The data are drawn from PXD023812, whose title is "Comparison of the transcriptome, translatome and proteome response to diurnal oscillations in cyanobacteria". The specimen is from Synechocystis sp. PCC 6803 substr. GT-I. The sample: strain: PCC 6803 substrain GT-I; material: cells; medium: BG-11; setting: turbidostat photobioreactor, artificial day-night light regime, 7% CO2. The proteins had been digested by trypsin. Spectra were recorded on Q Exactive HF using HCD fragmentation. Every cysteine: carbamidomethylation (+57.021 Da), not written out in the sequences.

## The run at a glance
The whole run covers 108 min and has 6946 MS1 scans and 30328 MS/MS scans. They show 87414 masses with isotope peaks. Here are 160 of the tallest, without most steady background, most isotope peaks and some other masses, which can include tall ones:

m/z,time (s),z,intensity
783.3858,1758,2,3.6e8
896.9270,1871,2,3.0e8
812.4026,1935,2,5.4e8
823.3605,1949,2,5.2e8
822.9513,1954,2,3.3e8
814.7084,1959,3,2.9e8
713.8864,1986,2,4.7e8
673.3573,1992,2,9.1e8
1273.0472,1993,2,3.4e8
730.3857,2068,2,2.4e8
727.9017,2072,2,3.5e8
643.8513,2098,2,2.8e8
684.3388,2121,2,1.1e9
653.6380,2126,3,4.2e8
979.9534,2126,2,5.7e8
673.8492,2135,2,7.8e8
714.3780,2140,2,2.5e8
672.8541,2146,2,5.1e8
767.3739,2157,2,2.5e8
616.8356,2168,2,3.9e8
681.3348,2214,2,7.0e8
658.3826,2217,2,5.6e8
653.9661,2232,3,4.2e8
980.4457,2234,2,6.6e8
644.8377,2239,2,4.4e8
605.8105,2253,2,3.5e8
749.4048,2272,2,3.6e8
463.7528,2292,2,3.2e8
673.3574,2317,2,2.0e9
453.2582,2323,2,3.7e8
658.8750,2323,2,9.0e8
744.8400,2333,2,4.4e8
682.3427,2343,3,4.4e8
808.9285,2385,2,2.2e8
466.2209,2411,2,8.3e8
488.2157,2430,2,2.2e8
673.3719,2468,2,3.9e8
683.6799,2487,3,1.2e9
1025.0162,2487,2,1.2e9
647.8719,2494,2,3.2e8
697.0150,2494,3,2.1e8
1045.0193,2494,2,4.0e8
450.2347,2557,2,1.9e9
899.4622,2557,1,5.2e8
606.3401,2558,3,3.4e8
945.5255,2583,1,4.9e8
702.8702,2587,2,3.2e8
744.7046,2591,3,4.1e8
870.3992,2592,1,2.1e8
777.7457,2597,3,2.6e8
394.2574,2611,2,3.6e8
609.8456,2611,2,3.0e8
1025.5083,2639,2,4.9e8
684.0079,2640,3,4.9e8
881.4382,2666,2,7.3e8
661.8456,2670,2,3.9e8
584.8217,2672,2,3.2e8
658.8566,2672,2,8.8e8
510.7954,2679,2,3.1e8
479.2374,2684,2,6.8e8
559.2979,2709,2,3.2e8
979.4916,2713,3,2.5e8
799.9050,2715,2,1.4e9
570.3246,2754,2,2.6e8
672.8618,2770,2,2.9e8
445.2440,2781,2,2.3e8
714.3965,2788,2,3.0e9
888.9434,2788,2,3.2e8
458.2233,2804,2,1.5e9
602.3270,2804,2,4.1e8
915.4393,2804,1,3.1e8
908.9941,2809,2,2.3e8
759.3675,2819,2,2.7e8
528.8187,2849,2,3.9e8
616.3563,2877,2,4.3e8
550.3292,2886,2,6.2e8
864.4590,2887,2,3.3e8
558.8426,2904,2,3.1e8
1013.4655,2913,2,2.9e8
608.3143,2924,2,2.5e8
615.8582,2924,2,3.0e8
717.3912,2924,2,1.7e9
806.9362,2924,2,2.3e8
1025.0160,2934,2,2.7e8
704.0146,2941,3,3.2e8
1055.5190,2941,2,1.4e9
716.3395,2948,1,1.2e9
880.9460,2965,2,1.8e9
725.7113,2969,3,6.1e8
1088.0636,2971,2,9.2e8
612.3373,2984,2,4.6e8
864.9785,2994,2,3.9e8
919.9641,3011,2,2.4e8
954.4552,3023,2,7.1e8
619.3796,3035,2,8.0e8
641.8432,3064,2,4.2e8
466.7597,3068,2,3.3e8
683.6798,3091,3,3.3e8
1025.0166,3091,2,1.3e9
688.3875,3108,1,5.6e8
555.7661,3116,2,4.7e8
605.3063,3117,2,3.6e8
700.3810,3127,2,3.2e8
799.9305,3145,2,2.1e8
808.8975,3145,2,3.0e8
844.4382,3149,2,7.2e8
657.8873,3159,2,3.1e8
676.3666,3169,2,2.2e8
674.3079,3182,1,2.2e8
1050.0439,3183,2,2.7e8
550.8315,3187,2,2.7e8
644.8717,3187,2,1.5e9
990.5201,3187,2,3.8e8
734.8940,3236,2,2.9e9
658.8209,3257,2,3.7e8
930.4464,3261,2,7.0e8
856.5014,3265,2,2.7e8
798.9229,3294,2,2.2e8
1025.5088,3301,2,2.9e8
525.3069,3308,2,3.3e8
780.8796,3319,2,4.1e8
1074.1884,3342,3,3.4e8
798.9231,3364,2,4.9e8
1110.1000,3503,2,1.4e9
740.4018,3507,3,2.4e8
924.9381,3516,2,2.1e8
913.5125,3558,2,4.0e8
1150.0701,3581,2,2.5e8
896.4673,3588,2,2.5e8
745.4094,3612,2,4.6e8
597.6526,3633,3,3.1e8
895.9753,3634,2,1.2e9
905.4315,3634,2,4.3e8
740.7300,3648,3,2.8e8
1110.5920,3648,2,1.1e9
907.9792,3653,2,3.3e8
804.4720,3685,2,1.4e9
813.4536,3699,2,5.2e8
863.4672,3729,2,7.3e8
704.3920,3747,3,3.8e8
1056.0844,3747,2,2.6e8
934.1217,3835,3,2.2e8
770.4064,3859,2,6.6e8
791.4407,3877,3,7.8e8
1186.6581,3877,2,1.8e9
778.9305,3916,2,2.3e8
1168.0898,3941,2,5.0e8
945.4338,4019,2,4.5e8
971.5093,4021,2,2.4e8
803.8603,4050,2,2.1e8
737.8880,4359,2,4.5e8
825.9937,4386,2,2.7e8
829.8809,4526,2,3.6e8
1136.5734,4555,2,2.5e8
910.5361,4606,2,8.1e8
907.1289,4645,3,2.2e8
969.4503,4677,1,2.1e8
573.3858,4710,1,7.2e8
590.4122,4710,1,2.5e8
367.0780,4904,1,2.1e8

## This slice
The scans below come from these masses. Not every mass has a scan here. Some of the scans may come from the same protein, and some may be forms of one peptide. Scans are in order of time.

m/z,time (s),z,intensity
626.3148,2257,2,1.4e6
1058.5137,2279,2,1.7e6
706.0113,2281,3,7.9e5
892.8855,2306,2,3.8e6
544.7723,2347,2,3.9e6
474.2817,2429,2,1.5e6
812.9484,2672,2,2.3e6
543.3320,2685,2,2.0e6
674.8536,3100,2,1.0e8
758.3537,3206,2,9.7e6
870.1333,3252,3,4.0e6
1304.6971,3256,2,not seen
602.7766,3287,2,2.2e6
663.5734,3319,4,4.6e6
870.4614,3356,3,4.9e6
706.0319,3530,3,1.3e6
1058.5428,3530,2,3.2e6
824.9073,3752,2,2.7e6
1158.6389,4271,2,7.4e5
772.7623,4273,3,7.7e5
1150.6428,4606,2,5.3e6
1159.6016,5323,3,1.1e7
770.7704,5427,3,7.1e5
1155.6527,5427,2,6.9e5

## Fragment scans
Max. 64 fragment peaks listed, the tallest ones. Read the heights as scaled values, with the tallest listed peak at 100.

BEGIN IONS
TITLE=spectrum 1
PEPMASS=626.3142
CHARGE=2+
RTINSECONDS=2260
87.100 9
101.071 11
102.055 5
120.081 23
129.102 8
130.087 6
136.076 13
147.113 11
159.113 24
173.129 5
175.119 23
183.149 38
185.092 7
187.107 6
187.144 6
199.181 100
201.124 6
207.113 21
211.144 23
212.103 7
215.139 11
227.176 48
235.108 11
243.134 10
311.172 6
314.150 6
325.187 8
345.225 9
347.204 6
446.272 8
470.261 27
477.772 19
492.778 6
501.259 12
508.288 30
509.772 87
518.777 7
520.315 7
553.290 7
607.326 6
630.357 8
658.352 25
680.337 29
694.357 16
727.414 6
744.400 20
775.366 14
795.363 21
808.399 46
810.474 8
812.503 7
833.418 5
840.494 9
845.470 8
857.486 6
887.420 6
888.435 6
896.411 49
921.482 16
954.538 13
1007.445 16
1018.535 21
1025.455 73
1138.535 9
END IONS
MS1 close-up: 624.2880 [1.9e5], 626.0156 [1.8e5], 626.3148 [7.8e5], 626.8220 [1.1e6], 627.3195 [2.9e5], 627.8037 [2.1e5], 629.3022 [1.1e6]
First choice: LLETDGDYGIR
Match probability: 99%
Source protein: Slr1687 protein (slr1687, P74284)
Peak annotations:
102.06 imm. E
136.08 imm. Y
175.12 y(1)
199.18 a(2)
227.18 b(2)
345.23 y(3)
508.29 y(4)
680.34 y(6)
795.36 y(7)
896.41 y(8)
1007.45 y(9)-H2O
1025.46 y(9)
1138.54 y(10)

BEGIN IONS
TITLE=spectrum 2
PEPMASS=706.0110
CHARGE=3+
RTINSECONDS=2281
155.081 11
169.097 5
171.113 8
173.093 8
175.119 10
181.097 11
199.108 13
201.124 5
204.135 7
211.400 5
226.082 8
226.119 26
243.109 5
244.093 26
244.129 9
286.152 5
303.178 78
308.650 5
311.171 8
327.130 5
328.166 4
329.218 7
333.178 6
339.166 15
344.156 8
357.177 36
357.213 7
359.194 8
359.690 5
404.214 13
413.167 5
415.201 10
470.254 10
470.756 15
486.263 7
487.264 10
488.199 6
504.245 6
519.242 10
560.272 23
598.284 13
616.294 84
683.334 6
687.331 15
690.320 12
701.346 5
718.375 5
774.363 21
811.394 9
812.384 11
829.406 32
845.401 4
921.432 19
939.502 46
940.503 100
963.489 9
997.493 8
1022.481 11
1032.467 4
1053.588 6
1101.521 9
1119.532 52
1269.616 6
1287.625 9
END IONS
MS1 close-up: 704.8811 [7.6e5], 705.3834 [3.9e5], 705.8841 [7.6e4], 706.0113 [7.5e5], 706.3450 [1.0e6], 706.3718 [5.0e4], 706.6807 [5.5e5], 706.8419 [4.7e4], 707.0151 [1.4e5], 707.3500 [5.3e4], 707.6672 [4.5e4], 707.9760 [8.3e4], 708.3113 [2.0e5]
First choice: ATALETNQPAPTFSAPN[+0.9840]AEGK
Match probability: 99%
Source protein: thioredoxin-dependent peroxiredoxin (bcp, P72697)
Peak annotations:
155.08 b(2)-H2O
169.10 PA internal
171.11 PT-CO internal
173.09 b(2)
181.10 PT-H2O internal
199.11 PT internal
204.14 y(2)
226.12 b(3)-H2O
243.11 NQ internal
244.13 b(3)
308.65 y(6)^2
329.22 a(4)
333.18 y(3)
344.16 TNQ internal
357.21 b(4)
404.21 y(4)
413.17 PN[+0.9840]AE internal
504.25 PTFSA internal
519.24 y(5)
560.27 y(11)^2
598.28 y(6)-H2O
616.29 y(6)
683.33 b(7)-H2O
687.33 y(7)
701.35 b(7)
774.36 y(8)
811.39 b(8)-H2O
812.38 b(8)-NH3
829.41 b(8)
921.43 y(9)
997.49 b(10)
1022.48 y(10)
1101.52 y(11)-H2O
1119.53 y(11)
1269.62 y(13)-H2O
1287.63 y(13)

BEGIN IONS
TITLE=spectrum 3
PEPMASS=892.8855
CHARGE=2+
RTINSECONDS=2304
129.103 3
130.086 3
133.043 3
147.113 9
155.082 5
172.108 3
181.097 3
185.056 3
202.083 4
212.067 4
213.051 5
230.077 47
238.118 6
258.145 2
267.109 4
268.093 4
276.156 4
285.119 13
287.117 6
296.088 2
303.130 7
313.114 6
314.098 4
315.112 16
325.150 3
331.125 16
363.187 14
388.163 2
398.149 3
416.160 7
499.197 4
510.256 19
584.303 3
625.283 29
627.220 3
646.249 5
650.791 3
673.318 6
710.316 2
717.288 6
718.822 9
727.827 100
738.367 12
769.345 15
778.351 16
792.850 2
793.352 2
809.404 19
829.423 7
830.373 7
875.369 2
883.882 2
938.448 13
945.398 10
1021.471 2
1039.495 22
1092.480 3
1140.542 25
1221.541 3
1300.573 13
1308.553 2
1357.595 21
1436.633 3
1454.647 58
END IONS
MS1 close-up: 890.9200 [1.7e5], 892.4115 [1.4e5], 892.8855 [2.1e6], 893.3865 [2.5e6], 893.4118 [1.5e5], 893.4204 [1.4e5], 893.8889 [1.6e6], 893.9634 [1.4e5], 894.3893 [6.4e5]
First choice: DNTPGCTTEAIDFSEK
Match probability: 99%
Source protein: thioredoxin-dependent peroxiredoxin (bcp, P72697)
Peak annotations:
129.10 y(1)-H2O
130.09 y(1)-NH3
133.04 imm. C(cam)
147.11 y(1)
155.08 PG internal
202.08 a(2)
212.07 b(2)-H2O
213.05 b(2)-NH3
230.08 b(2)
258.15 y(2)-H2O
276.16 y(2)
303.13 a(3)
313.11 b(3)-H2O
314.10 b(3)-NH3
315.11 PGC internal
331.13 b(3)
363.19 y(3)
416.16 TPGC internal
510.26 y(4)
625.28 y(5)
627.22 b(6)-H2O
646.25 PGCTTE internal
650.79 y(11)^2
718.82 y(13)-H2O^2
727.83 y(13)^2
738.37 y(6)
769.35 y(14)-H2O^2
778.35 y(14)^2
809.40 y(7)
883.88 precursor-H2O^2
938.45 y(8)
1039.50 y(9)
1140.54 y(10)
1300.57 y(11)
1357.60 y(12)
1436.63 y(13)-H2O
1454.65 y(13)

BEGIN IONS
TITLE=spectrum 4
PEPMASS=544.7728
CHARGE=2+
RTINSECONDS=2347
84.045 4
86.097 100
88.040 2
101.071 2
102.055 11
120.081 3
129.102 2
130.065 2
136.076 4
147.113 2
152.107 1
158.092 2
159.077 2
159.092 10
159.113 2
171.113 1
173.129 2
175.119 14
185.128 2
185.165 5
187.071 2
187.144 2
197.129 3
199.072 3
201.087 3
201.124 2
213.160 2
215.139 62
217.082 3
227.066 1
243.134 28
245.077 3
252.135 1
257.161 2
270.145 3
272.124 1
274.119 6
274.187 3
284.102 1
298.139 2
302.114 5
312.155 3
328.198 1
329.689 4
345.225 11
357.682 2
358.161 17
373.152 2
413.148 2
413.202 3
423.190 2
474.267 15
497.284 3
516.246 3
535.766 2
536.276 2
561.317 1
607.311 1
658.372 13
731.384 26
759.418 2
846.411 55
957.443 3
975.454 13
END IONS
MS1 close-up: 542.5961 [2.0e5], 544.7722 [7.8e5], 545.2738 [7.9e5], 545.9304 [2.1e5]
First choice: LEDWAEAVR
Match probability: 99%
Source protein: Slr0151 protein (slr0151, P74450)
Peak annotations:
84.05 imm. E-H2O
86.10 imm. L/I
88.04 imm. D
102.06 imm. E
158.09 y(1)-NH3
159.09 imm. W
171.11 AV internal
175.12 y(1)
201.09 AE internal
215.14 a(2)
217.08 ED-CO internal
227.07 ED-H2O internal
243.13 b(2)
245.08 ED internal
257.16 y(2)-NH3
272.12 AEA internal
274.12 DW-CO internal
274.19 y(2)
302.11 DW internal
328.20 y(3)-NH3
345.23 y(3)
357.68 y(6)-NH3^2
358.16 b(3)
373.15 DWA internal
474.27 y(4)
535.77 precursor-H2O^2
731.38 y(6)
846.41 y(7)
957.44 y(8)-H2O
975.45 y(8)

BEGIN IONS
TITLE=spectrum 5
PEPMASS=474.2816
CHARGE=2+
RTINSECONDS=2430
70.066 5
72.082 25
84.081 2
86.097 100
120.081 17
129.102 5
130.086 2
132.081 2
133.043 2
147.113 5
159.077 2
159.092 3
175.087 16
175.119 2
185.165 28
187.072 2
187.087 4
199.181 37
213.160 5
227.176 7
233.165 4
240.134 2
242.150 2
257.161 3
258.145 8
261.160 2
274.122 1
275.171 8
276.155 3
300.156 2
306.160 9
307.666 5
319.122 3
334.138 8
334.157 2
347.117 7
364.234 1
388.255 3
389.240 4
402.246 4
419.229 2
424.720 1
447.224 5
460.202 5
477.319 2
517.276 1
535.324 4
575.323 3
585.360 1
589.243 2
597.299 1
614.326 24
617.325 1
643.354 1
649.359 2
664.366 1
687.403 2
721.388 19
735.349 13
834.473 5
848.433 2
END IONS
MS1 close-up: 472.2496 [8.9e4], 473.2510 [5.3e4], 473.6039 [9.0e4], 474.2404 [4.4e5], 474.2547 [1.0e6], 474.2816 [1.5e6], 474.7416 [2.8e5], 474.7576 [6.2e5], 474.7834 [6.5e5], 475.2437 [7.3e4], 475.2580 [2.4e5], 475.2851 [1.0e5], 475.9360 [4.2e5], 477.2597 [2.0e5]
First choice: LLGEFIQK
Match probability: 99%
Source protein: Rubisco operon transcriptional regulator (rbcR, P73862)
Peak annotations:
84.08 imm. K-NH3
86.10 imm. L/I
120.08 imm. F
129.10 y(1)-H2O
130.09 y(1)-NH3
147.11 y(1)
159.08 GE-CO internal
187.07 GE internal
199.18 a(2)
227.18 b(2)
233.17 FI-CO internal
242.15 IQ internal
257.16 y(2)-H2O
258.15 y(2)-NH3
261.16 FI internal
275.17 y(2)
300.16 LGE internal
334.14 GEF internal
388.26 y(3)
447.22 LGEF internal
535.32 y(4)
664.37 y(5)
721.39 y(6)
834.47 y(7)

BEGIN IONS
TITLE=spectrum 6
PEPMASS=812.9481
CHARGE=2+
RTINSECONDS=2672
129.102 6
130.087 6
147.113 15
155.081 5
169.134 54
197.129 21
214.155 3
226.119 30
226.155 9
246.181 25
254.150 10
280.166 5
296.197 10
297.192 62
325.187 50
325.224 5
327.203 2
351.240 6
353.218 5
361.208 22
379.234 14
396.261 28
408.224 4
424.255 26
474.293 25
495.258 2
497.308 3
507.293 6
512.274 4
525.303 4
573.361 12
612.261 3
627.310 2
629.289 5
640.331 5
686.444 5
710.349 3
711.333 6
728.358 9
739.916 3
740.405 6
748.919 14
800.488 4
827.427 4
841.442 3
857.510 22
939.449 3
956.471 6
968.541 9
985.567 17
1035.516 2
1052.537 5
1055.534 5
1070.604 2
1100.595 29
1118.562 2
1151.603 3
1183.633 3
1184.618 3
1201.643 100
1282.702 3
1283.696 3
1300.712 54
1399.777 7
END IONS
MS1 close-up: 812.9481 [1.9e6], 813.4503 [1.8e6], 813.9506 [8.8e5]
First choice: AGPVVTDQGNLVIDVK
Match probability: 99%
Source protein: Ribose-5-phosphate isomerase A (rpiA, Q55766)
Peak annotations:
129.10 y(1)-H2O
130.09 y(1)-NH3
147.11 y(1)
155.08 GP internal
169.13 PV-CO internal
197.13 PV internal
226.12 b(3)
246.18 y(2)
254.15 GPV internal
296.20 PVV internal
297.19 a(4)
325.19 b(4)
327.20 NLV internal
353.22 GPVV internal
361.21 y(3)
396.26 a(5)
424.26 b(5)
474.29 y(4)
497.31 a(6)
507.29 b(6)-H2O
512.27 PVVTD internal
525.30 b(6)
573.36 y(5)
640.33 b(7)
686.44 y(6)
739.92 y(14)-H2O^2
740.41 y(14)-NH3^2
748.92 y(14)^2
800.49 y(7)
857.51 y(8)
939.45 b(10)
968.54 y(9)-NH3
985.57 y(9)
1035.52 b(11)-NH3
1052.54 b(11)
1100.60 y(10)
1151.60 b(12)
1183.63 y(11)-H2O
1184.62 y(11)-NH3
1201.64 y(11)
1282.70 y(12)-H2O
1283.70 y(12)-NH3
1300.71 y(12)
1399.78 y(13)

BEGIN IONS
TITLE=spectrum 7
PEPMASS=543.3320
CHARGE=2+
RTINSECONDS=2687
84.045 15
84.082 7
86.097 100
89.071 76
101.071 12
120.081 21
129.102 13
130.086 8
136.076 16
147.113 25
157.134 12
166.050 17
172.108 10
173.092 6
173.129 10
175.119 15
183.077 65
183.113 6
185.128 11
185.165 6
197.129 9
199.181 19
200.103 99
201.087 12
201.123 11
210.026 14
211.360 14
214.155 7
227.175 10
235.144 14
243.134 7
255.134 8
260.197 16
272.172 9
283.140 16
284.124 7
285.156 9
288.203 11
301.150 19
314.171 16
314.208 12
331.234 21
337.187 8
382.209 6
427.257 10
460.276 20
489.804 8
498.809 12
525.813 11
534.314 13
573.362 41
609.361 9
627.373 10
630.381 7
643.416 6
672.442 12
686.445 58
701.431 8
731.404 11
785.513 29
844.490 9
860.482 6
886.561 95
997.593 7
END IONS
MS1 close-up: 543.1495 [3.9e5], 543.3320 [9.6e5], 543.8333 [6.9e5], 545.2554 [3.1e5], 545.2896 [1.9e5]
First choice: AQTVLLEALK
Match probability: 99%
Source protein: Slr1687 protein (slr1687, P74284)
Peak annotations:
84.05 imm. E-H2O
84.08 imm. K-NH3
86.10 imm. L/I
101.07 imm. Q
129.10 y(1)-H2O
130.09 y(1)-NH3
147.11 y(1)
157.13 AL-CO internal
172.11 a(2)
173.09 EA-CO internal
173.13 TV-CO internal
183.08 b(2)-NH3
183.11 TV-H2O internal
185.13 AL internal
199.18 LL-CO internal
200.10 b(2)
201.09 EA internal
201.12 TV internal
227.18 LL internal
243.13 LE internal
260.20 y(2)
283.14 b(3)-H2O
284.12 b(3)-NH3
301.15 b(3)
314.17 LEA internal
314.21 y(3)-NH3
331.23 y(3)
382.21 b(4)-H2O
427.26 LLEA internal
460.28 y(4)
498.81 y(9)-H2O^2
573.36 y(5)
609.36 b(6)-NH3
686.45 y(6)
785.51 y(7)
886.56 y(8)
997.59 y(9)-NH3

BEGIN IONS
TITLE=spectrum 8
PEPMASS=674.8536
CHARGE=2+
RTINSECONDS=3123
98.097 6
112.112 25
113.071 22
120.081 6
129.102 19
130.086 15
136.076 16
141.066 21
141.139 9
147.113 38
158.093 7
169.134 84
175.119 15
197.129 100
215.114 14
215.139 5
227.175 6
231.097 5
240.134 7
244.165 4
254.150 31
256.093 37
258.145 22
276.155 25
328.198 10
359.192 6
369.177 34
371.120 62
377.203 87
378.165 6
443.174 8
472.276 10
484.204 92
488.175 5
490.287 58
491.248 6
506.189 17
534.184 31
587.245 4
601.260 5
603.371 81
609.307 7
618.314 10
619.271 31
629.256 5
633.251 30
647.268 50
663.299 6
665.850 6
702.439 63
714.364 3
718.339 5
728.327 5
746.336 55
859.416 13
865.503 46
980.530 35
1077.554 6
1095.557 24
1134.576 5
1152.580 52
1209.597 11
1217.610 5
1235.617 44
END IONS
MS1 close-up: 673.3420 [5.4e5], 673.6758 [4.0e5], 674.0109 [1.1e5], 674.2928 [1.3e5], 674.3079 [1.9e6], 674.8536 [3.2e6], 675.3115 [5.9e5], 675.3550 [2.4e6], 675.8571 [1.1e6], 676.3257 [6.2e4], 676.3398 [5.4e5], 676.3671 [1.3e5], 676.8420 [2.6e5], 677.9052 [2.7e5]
First choice: [+26.0157]-LGGDDYVLLTEK
Match probability: 75%
Source protein: Co-chaperonin GroES (groES, Q05971), if the peptide is right
Peak annotations:
112.11 a(1)
129.10 y(1)-H2O
130.09 y(1)-NH3
136.08 imm. Y
147.11 y(1)
169.13 a(2)
197.13 b(2)
215.14 LT internal
227.18 LL internal
231.10 TE internal
254.15 b(3)
258.15 y(2)-H2O
276.16 y(2)
359.19 y(3)-H2O
369.18 b(4)
377.20 y(3)
378.17 DYV internal
472.28 y(4)-H2O
484.20 b(5)
490.29 y(4)
491.25 DYVL internal
603.37 y(5)
619.27 a(6)
629.26 b(6)-H2O
647.27 b(6)
665.85 precursor-H2O^2
702.44 y(6)
718.34 a(7)
728.33 b(7)-H2O
746.34 b(7)
859.42 b(8)
865.50 y(7)
980.53 y(8)
1077.55 y(9)-H2O
1095.56 y(9)
1134.58 y(10)-H2O
1152.58 y(10)
1209.60 y(11)

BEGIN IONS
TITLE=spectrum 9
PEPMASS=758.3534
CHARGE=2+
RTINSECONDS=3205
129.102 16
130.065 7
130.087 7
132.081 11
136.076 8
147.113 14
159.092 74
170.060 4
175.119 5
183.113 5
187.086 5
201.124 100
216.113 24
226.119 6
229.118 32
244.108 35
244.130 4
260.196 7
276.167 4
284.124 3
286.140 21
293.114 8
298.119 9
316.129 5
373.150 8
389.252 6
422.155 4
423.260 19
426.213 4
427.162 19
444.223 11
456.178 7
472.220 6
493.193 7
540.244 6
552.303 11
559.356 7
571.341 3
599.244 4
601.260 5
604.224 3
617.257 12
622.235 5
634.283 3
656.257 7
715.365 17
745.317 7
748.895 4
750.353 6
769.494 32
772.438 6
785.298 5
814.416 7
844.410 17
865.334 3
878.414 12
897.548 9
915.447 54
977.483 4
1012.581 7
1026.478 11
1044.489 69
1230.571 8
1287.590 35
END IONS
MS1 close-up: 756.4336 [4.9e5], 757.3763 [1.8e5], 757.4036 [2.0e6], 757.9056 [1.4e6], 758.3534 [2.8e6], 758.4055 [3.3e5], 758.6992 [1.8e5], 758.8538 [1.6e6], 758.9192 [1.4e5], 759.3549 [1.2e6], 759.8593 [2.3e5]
First choice: DLGWEAEYEYIK
Match probability: 99%
Source protein: Sll0735 protein (sll0735, P74630)
Peak annotations:
129.10 y(1)-H2O
130.09 y(1)-NH3
136.08 imm. Y
147.11 y(1)
159.09 imm. W
201.12 a(2)
216.11 GW-CO internal
229.12 b(2)
244.11 GW internal
260.20 y(2)
286.14 b(3)
293.11 EY internal
298.12 WE-H2O internal
316.13 WE internal
373.15 GWE internal
422.16 EYE internal
423.26 y(3)
444.22 a(4)
456.18 YEY internal
472.22 b(4)
493.19 EAEY internal
552.30 y(4)
601.26 b(5)
715.37 y(5)
844.41 y(6)
915.45 y(7)
1026.48 y(8)-H2O
1044.49 y(8)
1230.57 y(9)
1287.59 y(10)

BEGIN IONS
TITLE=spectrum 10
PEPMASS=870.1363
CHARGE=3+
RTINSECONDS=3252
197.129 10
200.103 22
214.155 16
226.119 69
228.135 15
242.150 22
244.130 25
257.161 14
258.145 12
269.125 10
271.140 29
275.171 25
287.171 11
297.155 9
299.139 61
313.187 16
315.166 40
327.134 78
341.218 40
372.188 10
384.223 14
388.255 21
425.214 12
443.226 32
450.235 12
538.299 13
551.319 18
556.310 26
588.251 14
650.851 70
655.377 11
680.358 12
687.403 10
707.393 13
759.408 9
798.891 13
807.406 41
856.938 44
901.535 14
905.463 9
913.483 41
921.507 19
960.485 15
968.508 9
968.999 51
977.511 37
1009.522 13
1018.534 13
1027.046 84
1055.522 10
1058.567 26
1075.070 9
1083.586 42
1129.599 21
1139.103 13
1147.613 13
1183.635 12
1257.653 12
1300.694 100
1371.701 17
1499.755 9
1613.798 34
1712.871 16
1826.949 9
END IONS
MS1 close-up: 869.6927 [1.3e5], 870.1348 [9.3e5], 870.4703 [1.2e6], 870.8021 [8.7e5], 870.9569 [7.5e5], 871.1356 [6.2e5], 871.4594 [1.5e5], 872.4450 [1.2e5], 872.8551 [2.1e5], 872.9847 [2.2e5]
First choice: ATAAQIVQLVNQNQAHLQEYLQK
Match probability: 99%
Source protein: Slr0151 protein (slr0151, P74450)
Peak annotations:
200.10 AQ internal
214.16 QI-CO internal
226.12 b(3)-H2O
228.14 VQ internal
242.15 QI internal
244.13 b(3)
257.16 y(2)-H2O
258.15 y(2)-NH3
271.14 AAQ internal
275.17 y(2)
287.17 a(4)
297.16 b(4)-H2O
313.19 AQI internal
315.17 b(4)
341.22 QIV internal
372.19 TAAQ internal
384.22 AAQI internal
388.26 y(3)
425.21 b(5)-H2O
443.23 b(5)
538.30 b(6)-H2O
551.32 y(4)
556.31 b(6)
655.38 b(7)
680.36 y(5)
798.89 y(13)-NH3^2
807.41 y(13)^2
856.94 y(14)^2
913.48 y(15)^2
921.51 y(7)
968.51 y(16)-H2O^2
969.00 y(16)-NH3^2
977.51 y(16)^2
1018.53 y(17)-NH3^2
1027.05 y(17)^2
1058.57 y(8)
1075.07 y(18)-NH3^2
1083.59 y(18)^2
1129.60 y(9)
1139.10 y(19)-NH3^2
1147.61 y(19)^2
1257.65 y(10)
1371.70 y(11)
1499.76 y(12)
1613.80 y(13)
1712.87 y(14)

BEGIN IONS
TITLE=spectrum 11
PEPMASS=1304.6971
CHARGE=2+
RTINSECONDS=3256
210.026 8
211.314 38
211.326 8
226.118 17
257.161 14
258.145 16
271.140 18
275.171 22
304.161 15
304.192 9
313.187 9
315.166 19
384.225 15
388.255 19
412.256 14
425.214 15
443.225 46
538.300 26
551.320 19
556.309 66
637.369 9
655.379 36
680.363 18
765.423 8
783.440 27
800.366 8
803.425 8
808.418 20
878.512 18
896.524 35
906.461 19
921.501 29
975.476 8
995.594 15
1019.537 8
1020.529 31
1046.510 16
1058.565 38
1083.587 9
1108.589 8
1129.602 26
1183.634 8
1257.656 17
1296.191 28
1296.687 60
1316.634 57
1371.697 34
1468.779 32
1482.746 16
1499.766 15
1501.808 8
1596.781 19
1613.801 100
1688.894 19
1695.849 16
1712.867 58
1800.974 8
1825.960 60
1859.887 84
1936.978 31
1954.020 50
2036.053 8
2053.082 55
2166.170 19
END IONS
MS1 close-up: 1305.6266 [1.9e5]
The same neutral mass as scan 10, in a different charge state and at about the same time. The peaks in common include that scan's y(8), y(9), y(10), y(11), y(12), y(13), y(14) and y(18)^2.
First choice: ATAAQIVQLVNQNQAHLQEYLQK
Match probability: 99%
Source protein: Slr0151 protein (slr0151, P74450)
Peak annotations:
226.12 b(3)-H2O
257.16 y(2)-H2O
258.15 y(2)-NH3
271.14 AAQ internal
275.17 y(2)
313.19 AQI internal
315.17 b(4)
384.23 AAQI internal
388.26 y(3)
412.26 AQIV internal
425.21 b(5)-H2O
443.23 b(5)
538.30 b(6)-H2O
551.32 y(4)
556.31 b(6)
637.37 b(7)-H2O
655.38 b(7)
680.36 y(5)
765.42 b(8)-H2O
783.44 b(8)
808.42 y(6)
878.51 b(9)-H2O
896.52 b(9)
921.50 y(7)
995.59 b(10)
1020.53 b(19)-H2O^2
1058.57 y(8)
1083.59 y(18)^2
1129.60 y(9)
1257.66 y(10)
1296.19 precursor-NH3^2
1296.69 precursor-NH3^2+i
1371.70 y(11)
1482.75 y(12)-NH3
1499.77 y(12)
1596.78 y(13)-NH3
1613.80 y(13)
1695.85 y(14)-NH3
1712.87 y(14)
1800.97 b(17)
1825.96 y(15)
1936.98 y(16)-NH3
1954.02 y(16)
2036.05 y(17)-NH3
2053.08 y(17)
2166.17 y(18)

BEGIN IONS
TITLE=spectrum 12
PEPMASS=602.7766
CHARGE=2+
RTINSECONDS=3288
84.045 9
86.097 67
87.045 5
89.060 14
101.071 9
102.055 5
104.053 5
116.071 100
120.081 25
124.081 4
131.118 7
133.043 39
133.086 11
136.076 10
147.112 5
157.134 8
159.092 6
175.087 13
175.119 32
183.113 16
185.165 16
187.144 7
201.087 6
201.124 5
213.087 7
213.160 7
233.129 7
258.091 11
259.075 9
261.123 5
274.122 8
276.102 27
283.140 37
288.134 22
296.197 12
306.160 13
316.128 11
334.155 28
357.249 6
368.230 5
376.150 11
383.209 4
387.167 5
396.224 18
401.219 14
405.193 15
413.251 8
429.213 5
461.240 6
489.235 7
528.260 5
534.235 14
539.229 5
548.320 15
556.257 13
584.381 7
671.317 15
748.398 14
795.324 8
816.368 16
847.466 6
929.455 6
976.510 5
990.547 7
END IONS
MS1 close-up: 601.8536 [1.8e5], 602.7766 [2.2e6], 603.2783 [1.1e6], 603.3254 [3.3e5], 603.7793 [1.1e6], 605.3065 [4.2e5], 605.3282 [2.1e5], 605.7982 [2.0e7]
First choice: FWAEPGQLCP
Match probability: 99%
Source protein: Slr1150 protein (slr1150, P73279)
Peak annotations:
84.05 imm. E-H2O
86.10 imm. L/I
101.07 imm. Q
102.06 imm. E
116.07 y(1)
120.08 imm. F
133.04 imm. C(cam)
159.09 imm. W
258.09 y(2)-H2O
276.10 y(2)
283.14 PGQ internal
306.16 a(2)
334.16 b(2)
387.17 WAE internal
396.22 PGQL internal
405.19 b(3)
534.24 b(4)
556.26 PGQLC internal
671.32 y(6)
816.37 b(7)
929.46 b(8)
Likely also present: VLTAIAMQEVAEPYIR (3+, m/z 601.99): y(1) 175.12, b(2) 213.16, y(4) 548.32, y(6) 748.40, y(7) 847.47, y(8) 976.51

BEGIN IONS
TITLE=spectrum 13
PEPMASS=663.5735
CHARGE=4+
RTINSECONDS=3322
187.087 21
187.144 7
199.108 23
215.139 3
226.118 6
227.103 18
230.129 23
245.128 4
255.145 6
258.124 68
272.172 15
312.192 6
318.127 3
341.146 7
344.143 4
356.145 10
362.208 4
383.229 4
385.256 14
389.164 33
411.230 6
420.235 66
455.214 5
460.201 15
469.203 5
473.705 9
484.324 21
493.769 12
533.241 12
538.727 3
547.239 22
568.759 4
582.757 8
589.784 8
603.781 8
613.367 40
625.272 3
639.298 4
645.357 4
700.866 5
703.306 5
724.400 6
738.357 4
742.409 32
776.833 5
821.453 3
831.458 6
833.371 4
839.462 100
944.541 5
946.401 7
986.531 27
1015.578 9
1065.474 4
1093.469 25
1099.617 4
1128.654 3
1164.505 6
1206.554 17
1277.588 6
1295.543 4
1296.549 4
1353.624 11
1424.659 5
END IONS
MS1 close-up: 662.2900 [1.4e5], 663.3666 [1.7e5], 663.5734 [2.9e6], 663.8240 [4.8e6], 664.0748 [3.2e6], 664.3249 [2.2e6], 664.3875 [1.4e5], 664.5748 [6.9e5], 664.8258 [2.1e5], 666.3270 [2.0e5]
First choice: AWMAPQDQPHENFIFPEEVLPR
Match probability: 99%
Source protein: Photosystem II D2 protein (psbD, P09192)
Peak annotations:
199.11 PE-CO internal
226.12 PQ internal
227.10 PE internal
230.13 a(2)
245.13 FP internal
255.15 y(2)-NH3
258.12 b(2)
272.17 y(2)
318.13 WM internal
341.15 PQD internal
356.15 PEE internal
385.26 y(3)
389.16 b(3)
411.23 y(7)-H2O^2
420.24 y(7)^2
455.21 PEEV internal
460.20 b(4)
469.20 PQDQ internal
484.32 y(4)
493.77 y(8)^2
613.37 y(5)
625.27 PHENF internal
703.31 b(12)^2
724.40 y(6)-H2O
738.36 PHENFI internal
742.41 y(6)
776.83 b(13)^2
821.45 y(7)-H2O
833.37 b(14)^2
839.46 y(7)
986.53 y(8)
1099.62 y(9)

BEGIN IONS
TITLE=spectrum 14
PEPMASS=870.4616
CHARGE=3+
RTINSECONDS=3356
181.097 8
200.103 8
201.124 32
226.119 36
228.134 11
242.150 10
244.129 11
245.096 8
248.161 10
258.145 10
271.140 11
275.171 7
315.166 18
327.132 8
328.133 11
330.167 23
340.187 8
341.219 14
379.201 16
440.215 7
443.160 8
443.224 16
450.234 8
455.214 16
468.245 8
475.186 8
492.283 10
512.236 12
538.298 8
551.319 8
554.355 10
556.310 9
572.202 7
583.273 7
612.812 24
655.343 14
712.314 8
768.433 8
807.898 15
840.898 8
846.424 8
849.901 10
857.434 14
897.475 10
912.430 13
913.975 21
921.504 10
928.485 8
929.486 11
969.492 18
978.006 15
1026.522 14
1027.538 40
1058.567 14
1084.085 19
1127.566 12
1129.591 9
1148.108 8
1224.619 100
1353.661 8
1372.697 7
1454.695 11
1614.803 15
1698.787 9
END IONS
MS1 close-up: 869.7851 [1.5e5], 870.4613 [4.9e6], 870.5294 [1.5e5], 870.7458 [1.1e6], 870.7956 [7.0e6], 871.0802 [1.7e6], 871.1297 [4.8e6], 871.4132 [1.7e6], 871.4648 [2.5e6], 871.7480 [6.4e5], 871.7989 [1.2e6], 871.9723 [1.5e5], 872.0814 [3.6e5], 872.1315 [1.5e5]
Against scan 10, the neutral mass is about 0.98 Da heavier. Recurring here: scan 10's b(4), b(5), b(6), y(2), y(4), y(7), y(8) and y(9). Moved by the same mass, divided by the ion's charge: scan 10's y(11) to 1372.70, y(13) to 1614.80, y(13)^2 to 807.90, y(14)^2 to 857.43, y(15)^2 to 913.98.
First choice: ATAAQIVQLVNQN[+0.9840]QAHLQEYLQK
Match probability: 70%
Close rivals: ATAAQIVQLVNQNQ[+0.9840]AHLQEYLQK, 10%; ATAAQIVQLVN[+0.9840]QNQAHLQEYLQK, 10%
The doubt is over which residue is modified.
Source protein: Slr0151 protein (slr0151, P74450)
Peak annotations, taking the likeliest candidate:
226.12 b(3)-H2O
244.13 b(3)
258.15 y(2)-NH3
271.14 AAQ internal
275.17 y(2)
315.17 b(4)
341.22 QIV internal
443.22 b(5)
538.30 b(6)-H2O
551.32 y(4)
556.31 b(6)
807.90 y(13)^2
857.43 y(14)^2
913.98 y(15)^2
921.50 y(7)
969.49 y(16)-NH3^2
978.01 y(16)^2
1027.54 y(17)^2
1058.57 y(8)
1084.09 y(18)^2
1129.59 y(9)
1148.11 y(19)^2
1372.70 y(11)
1614.80 y(13)

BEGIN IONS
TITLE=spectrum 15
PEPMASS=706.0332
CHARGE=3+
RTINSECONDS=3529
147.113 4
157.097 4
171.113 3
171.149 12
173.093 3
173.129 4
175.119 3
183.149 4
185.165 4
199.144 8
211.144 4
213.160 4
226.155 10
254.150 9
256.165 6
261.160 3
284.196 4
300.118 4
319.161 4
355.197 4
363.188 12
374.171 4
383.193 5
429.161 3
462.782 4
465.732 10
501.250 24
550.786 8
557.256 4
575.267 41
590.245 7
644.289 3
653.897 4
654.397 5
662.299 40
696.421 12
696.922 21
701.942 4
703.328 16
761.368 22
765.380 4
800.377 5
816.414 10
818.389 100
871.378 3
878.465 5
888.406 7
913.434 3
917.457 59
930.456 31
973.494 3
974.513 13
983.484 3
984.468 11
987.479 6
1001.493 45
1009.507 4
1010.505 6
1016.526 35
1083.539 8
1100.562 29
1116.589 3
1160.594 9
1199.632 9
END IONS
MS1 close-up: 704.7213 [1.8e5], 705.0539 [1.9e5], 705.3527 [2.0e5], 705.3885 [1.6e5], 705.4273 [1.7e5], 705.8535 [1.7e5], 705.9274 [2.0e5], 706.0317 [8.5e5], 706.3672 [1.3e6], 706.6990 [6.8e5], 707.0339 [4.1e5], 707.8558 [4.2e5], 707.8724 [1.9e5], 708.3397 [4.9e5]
First choice: LPEFTDLNAVVVGVSPDSEK
Match probability: 99%
Source protein: thioredoxin-dependent peroxiredoxin (bcp, P72697)
Peak annotations:
147.11 y(1)
157.10 VG internal
171.11 AV internal
171.15 VV-CO internal
173.09 y(3)-H2O^2
183.15 a(2)
199.14 VV internal
211.14 b(2)
256.17 VVG internal
300.12 SPD internal
363.19 y(3)
374.17 PEF internal
429.16 PDSE internal
557.26 y(5)-H2O
575.27 y(5)
590.25 PEFTD internal
644.29 y(6)-H2O
662.30 y(6)
703.33 b(6)
761.37 y(7)
800.38 y(8)-H2O
816.41 b(7)
818.39 y(8)
913.43 b(8)-NH3
917.46 y(9)
930.46 b(8)
973.49 a(9)
983.48 b(9)-H2O
984.47 b(9)-NH3
1001.49 b(9)
1016.53 y(10)
1083.54 b(10)-NH3
1100.56 b(10)
1199.63 b(11)

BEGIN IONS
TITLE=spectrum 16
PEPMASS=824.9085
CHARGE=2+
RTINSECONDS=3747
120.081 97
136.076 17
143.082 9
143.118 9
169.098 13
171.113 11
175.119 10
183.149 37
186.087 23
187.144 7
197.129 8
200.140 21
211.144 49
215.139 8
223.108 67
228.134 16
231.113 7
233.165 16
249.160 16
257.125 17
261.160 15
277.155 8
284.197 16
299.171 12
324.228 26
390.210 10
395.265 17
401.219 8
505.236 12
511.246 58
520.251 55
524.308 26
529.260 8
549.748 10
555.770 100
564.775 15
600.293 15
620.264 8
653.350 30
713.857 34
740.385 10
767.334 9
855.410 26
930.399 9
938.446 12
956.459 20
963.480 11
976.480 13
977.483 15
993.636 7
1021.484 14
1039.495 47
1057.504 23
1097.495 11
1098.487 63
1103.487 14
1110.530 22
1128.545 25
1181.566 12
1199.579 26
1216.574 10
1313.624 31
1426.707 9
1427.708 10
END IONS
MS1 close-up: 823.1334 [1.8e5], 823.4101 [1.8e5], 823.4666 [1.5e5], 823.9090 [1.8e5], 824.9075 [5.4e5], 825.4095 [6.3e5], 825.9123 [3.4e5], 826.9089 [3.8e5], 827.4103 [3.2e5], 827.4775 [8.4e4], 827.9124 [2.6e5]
First choice: PLLAEESDTTAANLFG
Match probability: 99%
Source protein: Slr0151 protein (slr0151, P74450)
Peak annotations:
120.08 imm. F
143.08 AA internal
183.15 a(2)
186.09 AN internal
200.14 NL-CO internal
211.14 b(2)
223.11 y(2)
228.13 NL internal
233.17 LF-CO internal
257.13 AAN internal
261.16 LF internal
299.17 ANL internal
324.23 b(3)
395.27 b(4)
524.31 b(5)
653.35 b(6)
740.39 b(7)
855.41 b(8)
938.45 b(9)-H2O
956.46 b(9)
1039.50 b(10)-H2O
1057.50 b(10)
1110.53 b(11)-H2O
1128.55 b(11)
1181.57 b(12)-H2O
1199.58 b(12)
1313.62 b(13)
1426.71 b(14)
1427.71 b(14)+i

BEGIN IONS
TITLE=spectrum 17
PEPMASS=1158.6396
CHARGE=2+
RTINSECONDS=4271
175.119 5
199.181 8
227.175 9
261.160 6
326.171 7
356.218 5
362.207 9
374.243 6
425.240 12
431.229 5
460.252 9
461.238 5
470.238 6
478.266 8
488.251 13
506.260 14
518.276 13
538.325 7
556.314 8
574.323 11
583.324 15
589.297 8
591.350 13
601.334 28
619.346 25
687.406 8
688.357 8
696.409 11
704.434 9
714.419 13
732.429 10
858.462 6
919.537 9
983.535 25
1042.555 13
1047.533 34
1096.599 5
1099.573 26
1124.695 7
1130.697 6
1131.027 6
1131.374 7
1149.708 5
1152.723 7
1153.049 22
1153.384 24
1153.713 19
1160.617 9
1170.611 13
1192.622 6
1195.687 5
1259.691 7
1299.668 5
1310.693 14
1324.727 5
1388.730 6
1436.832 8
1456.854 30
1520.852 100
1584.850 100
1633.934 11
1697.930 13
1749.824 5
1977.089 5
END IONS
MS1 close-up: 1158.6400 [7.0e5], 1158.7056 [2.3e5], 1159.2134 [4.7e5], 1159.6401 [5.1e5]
First choice: LGSTFLLPVEVIPM[+15.9949]ALTPVM[+15.9949]R
Match probability: 99%
Source protein: Ribose-5-phosphate isomerase A (rpiA, Q55766)
Peak annotations:
175.12 y(1)
326.17 PVE internal
362.21 TFL internal
374.24 FLL internal
425.24 PVEV internal
478.27 a(5)
488.25 b(5)-H2O
506.26 b(5)
518.28 y(4)
538.33 PVEVI internal
591.35 a(6)
601.33 b(6)-H2O
619.35 b(6)
704.43 a(7)
714.42 b(7)-H2O
732.43 b(7)
983.54 y(9)-CH4SO
1047.53 y(9)
1160.62 y(10)
1195.69 y(11)-CH4SO
1259.69 y(11)
1324.73 y(12)-CH4SO
1388.73 y(12)
1520.85 y(14)-CH4SO
1633.93 y(15)-CH4SO

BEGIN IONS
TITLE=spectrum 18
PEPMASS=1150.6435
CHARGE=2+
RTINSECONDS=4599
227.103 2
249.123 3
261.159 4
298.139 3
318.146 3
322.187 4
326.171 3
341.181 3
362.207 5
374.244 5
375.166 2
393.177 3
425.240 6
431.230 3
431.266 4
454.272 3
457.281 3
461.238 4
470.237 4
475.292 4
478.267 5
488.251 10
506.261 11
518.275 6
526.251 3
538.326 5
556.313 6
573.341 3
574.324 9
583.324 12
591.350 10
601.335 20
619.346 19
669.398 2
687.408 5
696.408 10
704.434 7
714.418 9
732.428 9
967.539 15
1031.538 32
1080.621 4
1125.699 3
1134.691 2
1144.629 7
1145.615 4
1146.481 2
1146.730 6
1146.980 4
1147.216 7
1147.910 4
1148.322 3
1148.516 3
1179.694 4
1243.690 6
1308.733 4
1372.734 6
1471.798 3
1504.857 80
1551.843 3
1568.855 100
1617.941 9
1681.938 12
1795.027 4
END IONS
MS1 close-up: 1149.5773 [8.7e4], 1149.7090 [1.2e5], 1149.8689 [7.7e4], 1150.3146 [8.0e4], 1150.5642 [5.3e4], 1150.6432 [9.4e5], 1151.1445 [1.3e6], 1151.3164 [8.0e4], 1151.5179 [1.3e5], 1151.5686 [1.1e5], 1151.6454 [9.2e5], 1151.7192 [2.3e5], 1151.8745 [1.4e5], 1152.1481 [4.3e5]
Relative to scan 17, this peptide measures about 15.99 Da lighter. Shared peaks include that scan's b(5), b(6), b(7) and y(4). Moved by the same mass: that scan's y(9) to 1031.54, y(10) to 1144.63, y(11) to 1243.69, y(12) to 1372.73.
First choice: LGSTFLLPVEVIPMALTPVM[+15.9949]R
Match probability: 95%
Source protein: Ribose-5-phosphate isomerase A (rpiA, Q55766)
Peak annotations:
249.12 TF internal
261.16 FL internal
326.17 PVE internal
341.18 b(4)-H2O
362.21 TFL internal
374.24 FLL internal
393.18 GSTF internal
425.24 PVEV internal
475.29 TFLL internal
478.27 a(5)
488.25 b(5)-H2O
506.26 b(5)
518.28 y(4)
538.33 PVEVI internal
591.35 a(6)
601.34 b(6)-H2O
619.35 b(6)
704.43 a(7)
714.42 b(7)-H2O
732.43 b(7)
967.54 y(9)-CH4SO
1031.54 y(9)
1080.62 y(10)-CH4SO
1144.63 y(10)
1179.69 y(11)-CH4SO
1243.69 y(11)
1308.73 y(12)-CH4SO
1372.73 y(12)
1471.80 y(13)
1504.86 y(14)-CH4SO
1551.84 y(14)-NH3
1617.94 y(15)-CH4SO
1795.03 y(16)

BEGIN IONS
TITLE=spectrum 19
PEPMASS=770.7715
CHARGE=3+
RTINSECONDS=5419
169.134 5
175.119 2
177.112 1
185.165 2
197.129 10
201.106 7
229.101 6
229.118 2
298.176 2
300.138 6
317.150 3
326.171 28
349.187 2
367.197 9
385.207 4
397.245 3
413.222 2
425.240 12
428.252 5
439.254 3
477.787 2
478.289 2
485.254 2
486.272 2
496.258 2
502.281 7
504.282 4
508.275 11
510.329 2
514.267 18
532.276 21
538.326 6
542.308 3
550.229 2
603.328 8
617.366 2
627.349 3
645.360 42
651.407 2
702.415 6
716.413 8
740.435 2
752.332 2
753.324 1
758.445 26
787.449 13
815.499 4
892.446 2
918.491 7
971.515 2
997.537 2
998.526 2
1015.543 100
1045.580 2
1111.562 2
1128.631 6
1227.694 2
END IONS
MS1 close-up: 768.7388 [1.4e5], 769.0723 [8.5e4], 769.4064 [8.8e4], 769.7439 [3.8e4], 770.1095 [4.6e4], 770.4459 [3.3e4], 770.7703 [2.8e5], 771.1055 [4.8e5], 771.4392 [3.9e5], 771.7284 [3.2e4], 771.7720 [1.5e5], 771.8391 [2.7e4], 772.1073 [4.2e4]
First choice: [+26.0157]-LGSTFLLPVEVIPMALTPVMR
Match probability: 90%
Source protein: Ribose-5-phosphate isomerase A (rpiA, Q55766)
Peak annotations:
169.13 a(2)
175.12 y(1)
197.13 b(2)
201.11 PM-CO internal
229.10 PM internal
229.12 VE internal
298.18 TPV internal
300.14 PMA internal
326.17 PVE internal
367.20 b(4)-H2O
385.21 b(4)
413.22 IPMA internal
425.24 PVEV internal
439.25 LPVE internal
485.25 y(4)-NH3
502.28 y(4)
504.28 a(5)
508.28 y(9)^2
514.27 b(5)-H2O
532.28 b(5)
538.33 PVEVI internal
603.33 y(5)
617.37 a(6)
627.35 b(6)-H2O
645.36 b(6)
716.41 y(6)
740.44 b(7)-H2O
758.45 b(7)
787.45 y(7)
918.49 y(8)
997.54 y(9)-H2O
998.53 y(9)-NH3
1015.54 y(9)
1128.63 y(10)
1227.69 y(11)

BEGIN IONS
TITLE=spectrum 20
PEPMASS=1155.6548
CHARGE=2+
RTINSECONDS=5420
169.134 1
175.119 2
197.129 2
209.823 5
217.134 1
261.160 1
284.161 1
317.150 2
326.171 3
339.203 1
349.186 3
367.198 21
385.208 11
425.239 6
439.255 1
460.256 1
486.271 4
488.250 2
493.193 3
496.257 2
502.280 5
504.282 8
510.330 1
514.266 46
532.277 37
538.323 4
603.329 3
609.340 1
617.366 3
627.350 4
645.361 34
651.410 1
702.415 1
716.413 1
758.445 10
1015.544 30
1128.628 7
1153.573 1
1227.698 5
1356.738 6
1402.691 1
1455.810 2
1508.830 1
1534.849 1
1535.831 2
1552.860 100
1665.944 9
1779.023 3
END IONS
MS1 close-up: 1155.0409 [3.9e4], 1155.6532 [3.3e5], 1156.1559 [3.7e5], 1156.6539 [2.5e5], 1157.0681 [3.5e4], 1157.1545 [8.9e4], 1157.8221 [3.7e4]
Same neutral mass as scan 19, at another charge and at about the same time. The peaks in common include that scan's b(7), y(1), y(4), y(5), y(6), y(9), y(10) and y(11).
First choice: [+26.0157]-LGSTFLLPVEVIPMALTPVMR
Match probability: 90%
Source protein: Ribose-5-phosphate isomerase A (rpiA, Q55766)
Peak annotations:
169.13 a(2)
175.12 y(1)
197.13 b(2)
261.16 FL internal
284.16 b(3)
326.17 PVE internal
367.20 b(4)-H2O
385.21 b(4)
425.24 PVEV internal
439.26 LPVE internal
502.28 y(4)
504.28 a(5)
514.27 b(5)-H2O
532.28 b(5)
538.32 PVEVI internal
603.33 y(5)
617.37 a(6)
627.35 b(6)-H2O
645.36 b(6)
716.41 y(6)
758.45 b(7)
1015.54 y(9)
1128.63 y(10)
1227.70 y(11)
1356.74 y(12)
1455.81 y(13)
1534.85 y(14)-H2O
1535.83 y(14)-NH3
1552.86 y(14)
1665.94 y(15)
1779.02 y(16)

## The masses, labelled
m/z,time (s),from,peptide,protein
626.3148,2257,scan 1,LLETDGDYGIR,Slr1687 protein (P74284)
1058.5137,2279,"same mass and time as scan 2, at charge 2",ATALETNQPAPTFSAPN[+0.9840]AEGK,bcp
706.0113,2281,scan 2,ATALETNQPAPTFSAPN[+0.9840]AEGK,bcp
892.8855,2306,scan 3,DNTPGCTTEAIDFSEK,bcp
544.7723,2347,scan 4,LEDWAEAVR,Slr0151 protein (P74450)
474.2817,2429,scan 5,LLGEFIQK,rbcR
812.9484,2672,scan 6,AGPVVTDQGNLVIDVK,rpiA
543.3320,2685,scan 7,AQTVLLEALK,Slr1687 protein (P74284)
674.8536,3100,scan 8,[+26.0157]-LGGDDYVLLTEK (uncertain),"groES, if the peptide is right"
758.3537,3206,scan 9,DLGWEAEYEYIK,Sll0735 protein (P74630)
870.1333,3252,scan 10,ATAAQIVQLVNQNQAHLQEYLQK,Slr0151 protein (P74450)
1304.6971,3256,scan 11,ATAAQIVQLVNQNQAHLQEYLQK,Slr0151 protein (P74450)
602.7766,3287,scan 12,FWAEPGQLCP,Slr1150 protein (P73279)
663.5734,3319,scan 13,AWMAPQDQPHENFIFPEEVLPR,psbD
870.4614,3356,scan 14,ATAAQIVQLVNQN[+0.9840]QAHLQEYLQK (site uncertain),Slr0151 protein (P74450)
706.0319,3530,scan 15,LPEFTDLNAVVVGVSPDSEK,bcp
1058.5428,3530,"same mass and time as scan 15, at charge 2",LPEFTDLNAVVVGVSPDSEK,bcp
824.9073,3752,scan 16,PLLAEESDTTAANLFG,Slr0151 protein (P74450)
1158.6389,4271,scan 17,LGSTFLLPVEVIPM[+15.9949]ALTPVM[+15.9949]R,rpiA
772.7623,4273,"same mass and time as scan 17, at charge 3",LGSTFLLPVEVIPM[+15.9949]ALTPVM[+15.9949]R,rpiA
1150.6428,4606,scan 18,LGSTFLLPVEVIPMALTPVM[+15.9949]R,rpiA
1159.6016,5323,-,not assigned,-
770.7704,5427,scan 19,[+26.0157]-LGSTFLLPVEVIPMALTPVMR,rpiA
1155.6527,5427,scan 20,[+26.0157]-LGSTFLLPVEVIPMALTPVMR,rpiA

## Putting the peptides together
- Scans 1 and 7: 2 peptides of Slr1687 protein (slr1687, P74284). These scans cover residues 84-94 and 141-150 of its 233 residues.
- Scans 2, 3 and 15: 3 peptides of thioredoxin-dependent peroxiredoxin (bcp, P72697). These scans cover residues 2-22 and 42-77 of its 160 residues.
- Scans 4, 10, 11, 14 and 16: 3 peptides of Slr0151 protein (slr0151, P74450). These scans cover residues 81-103, 198-206 and 305-320 of its 320 residues.
- Scans 6, 17, 18, 19 and 20: 2 peptides of Ribose-5-phosphate isomerase A (rpiA, Q55766). These scans cover residues 134-154 and 172-187 of its 235 residues.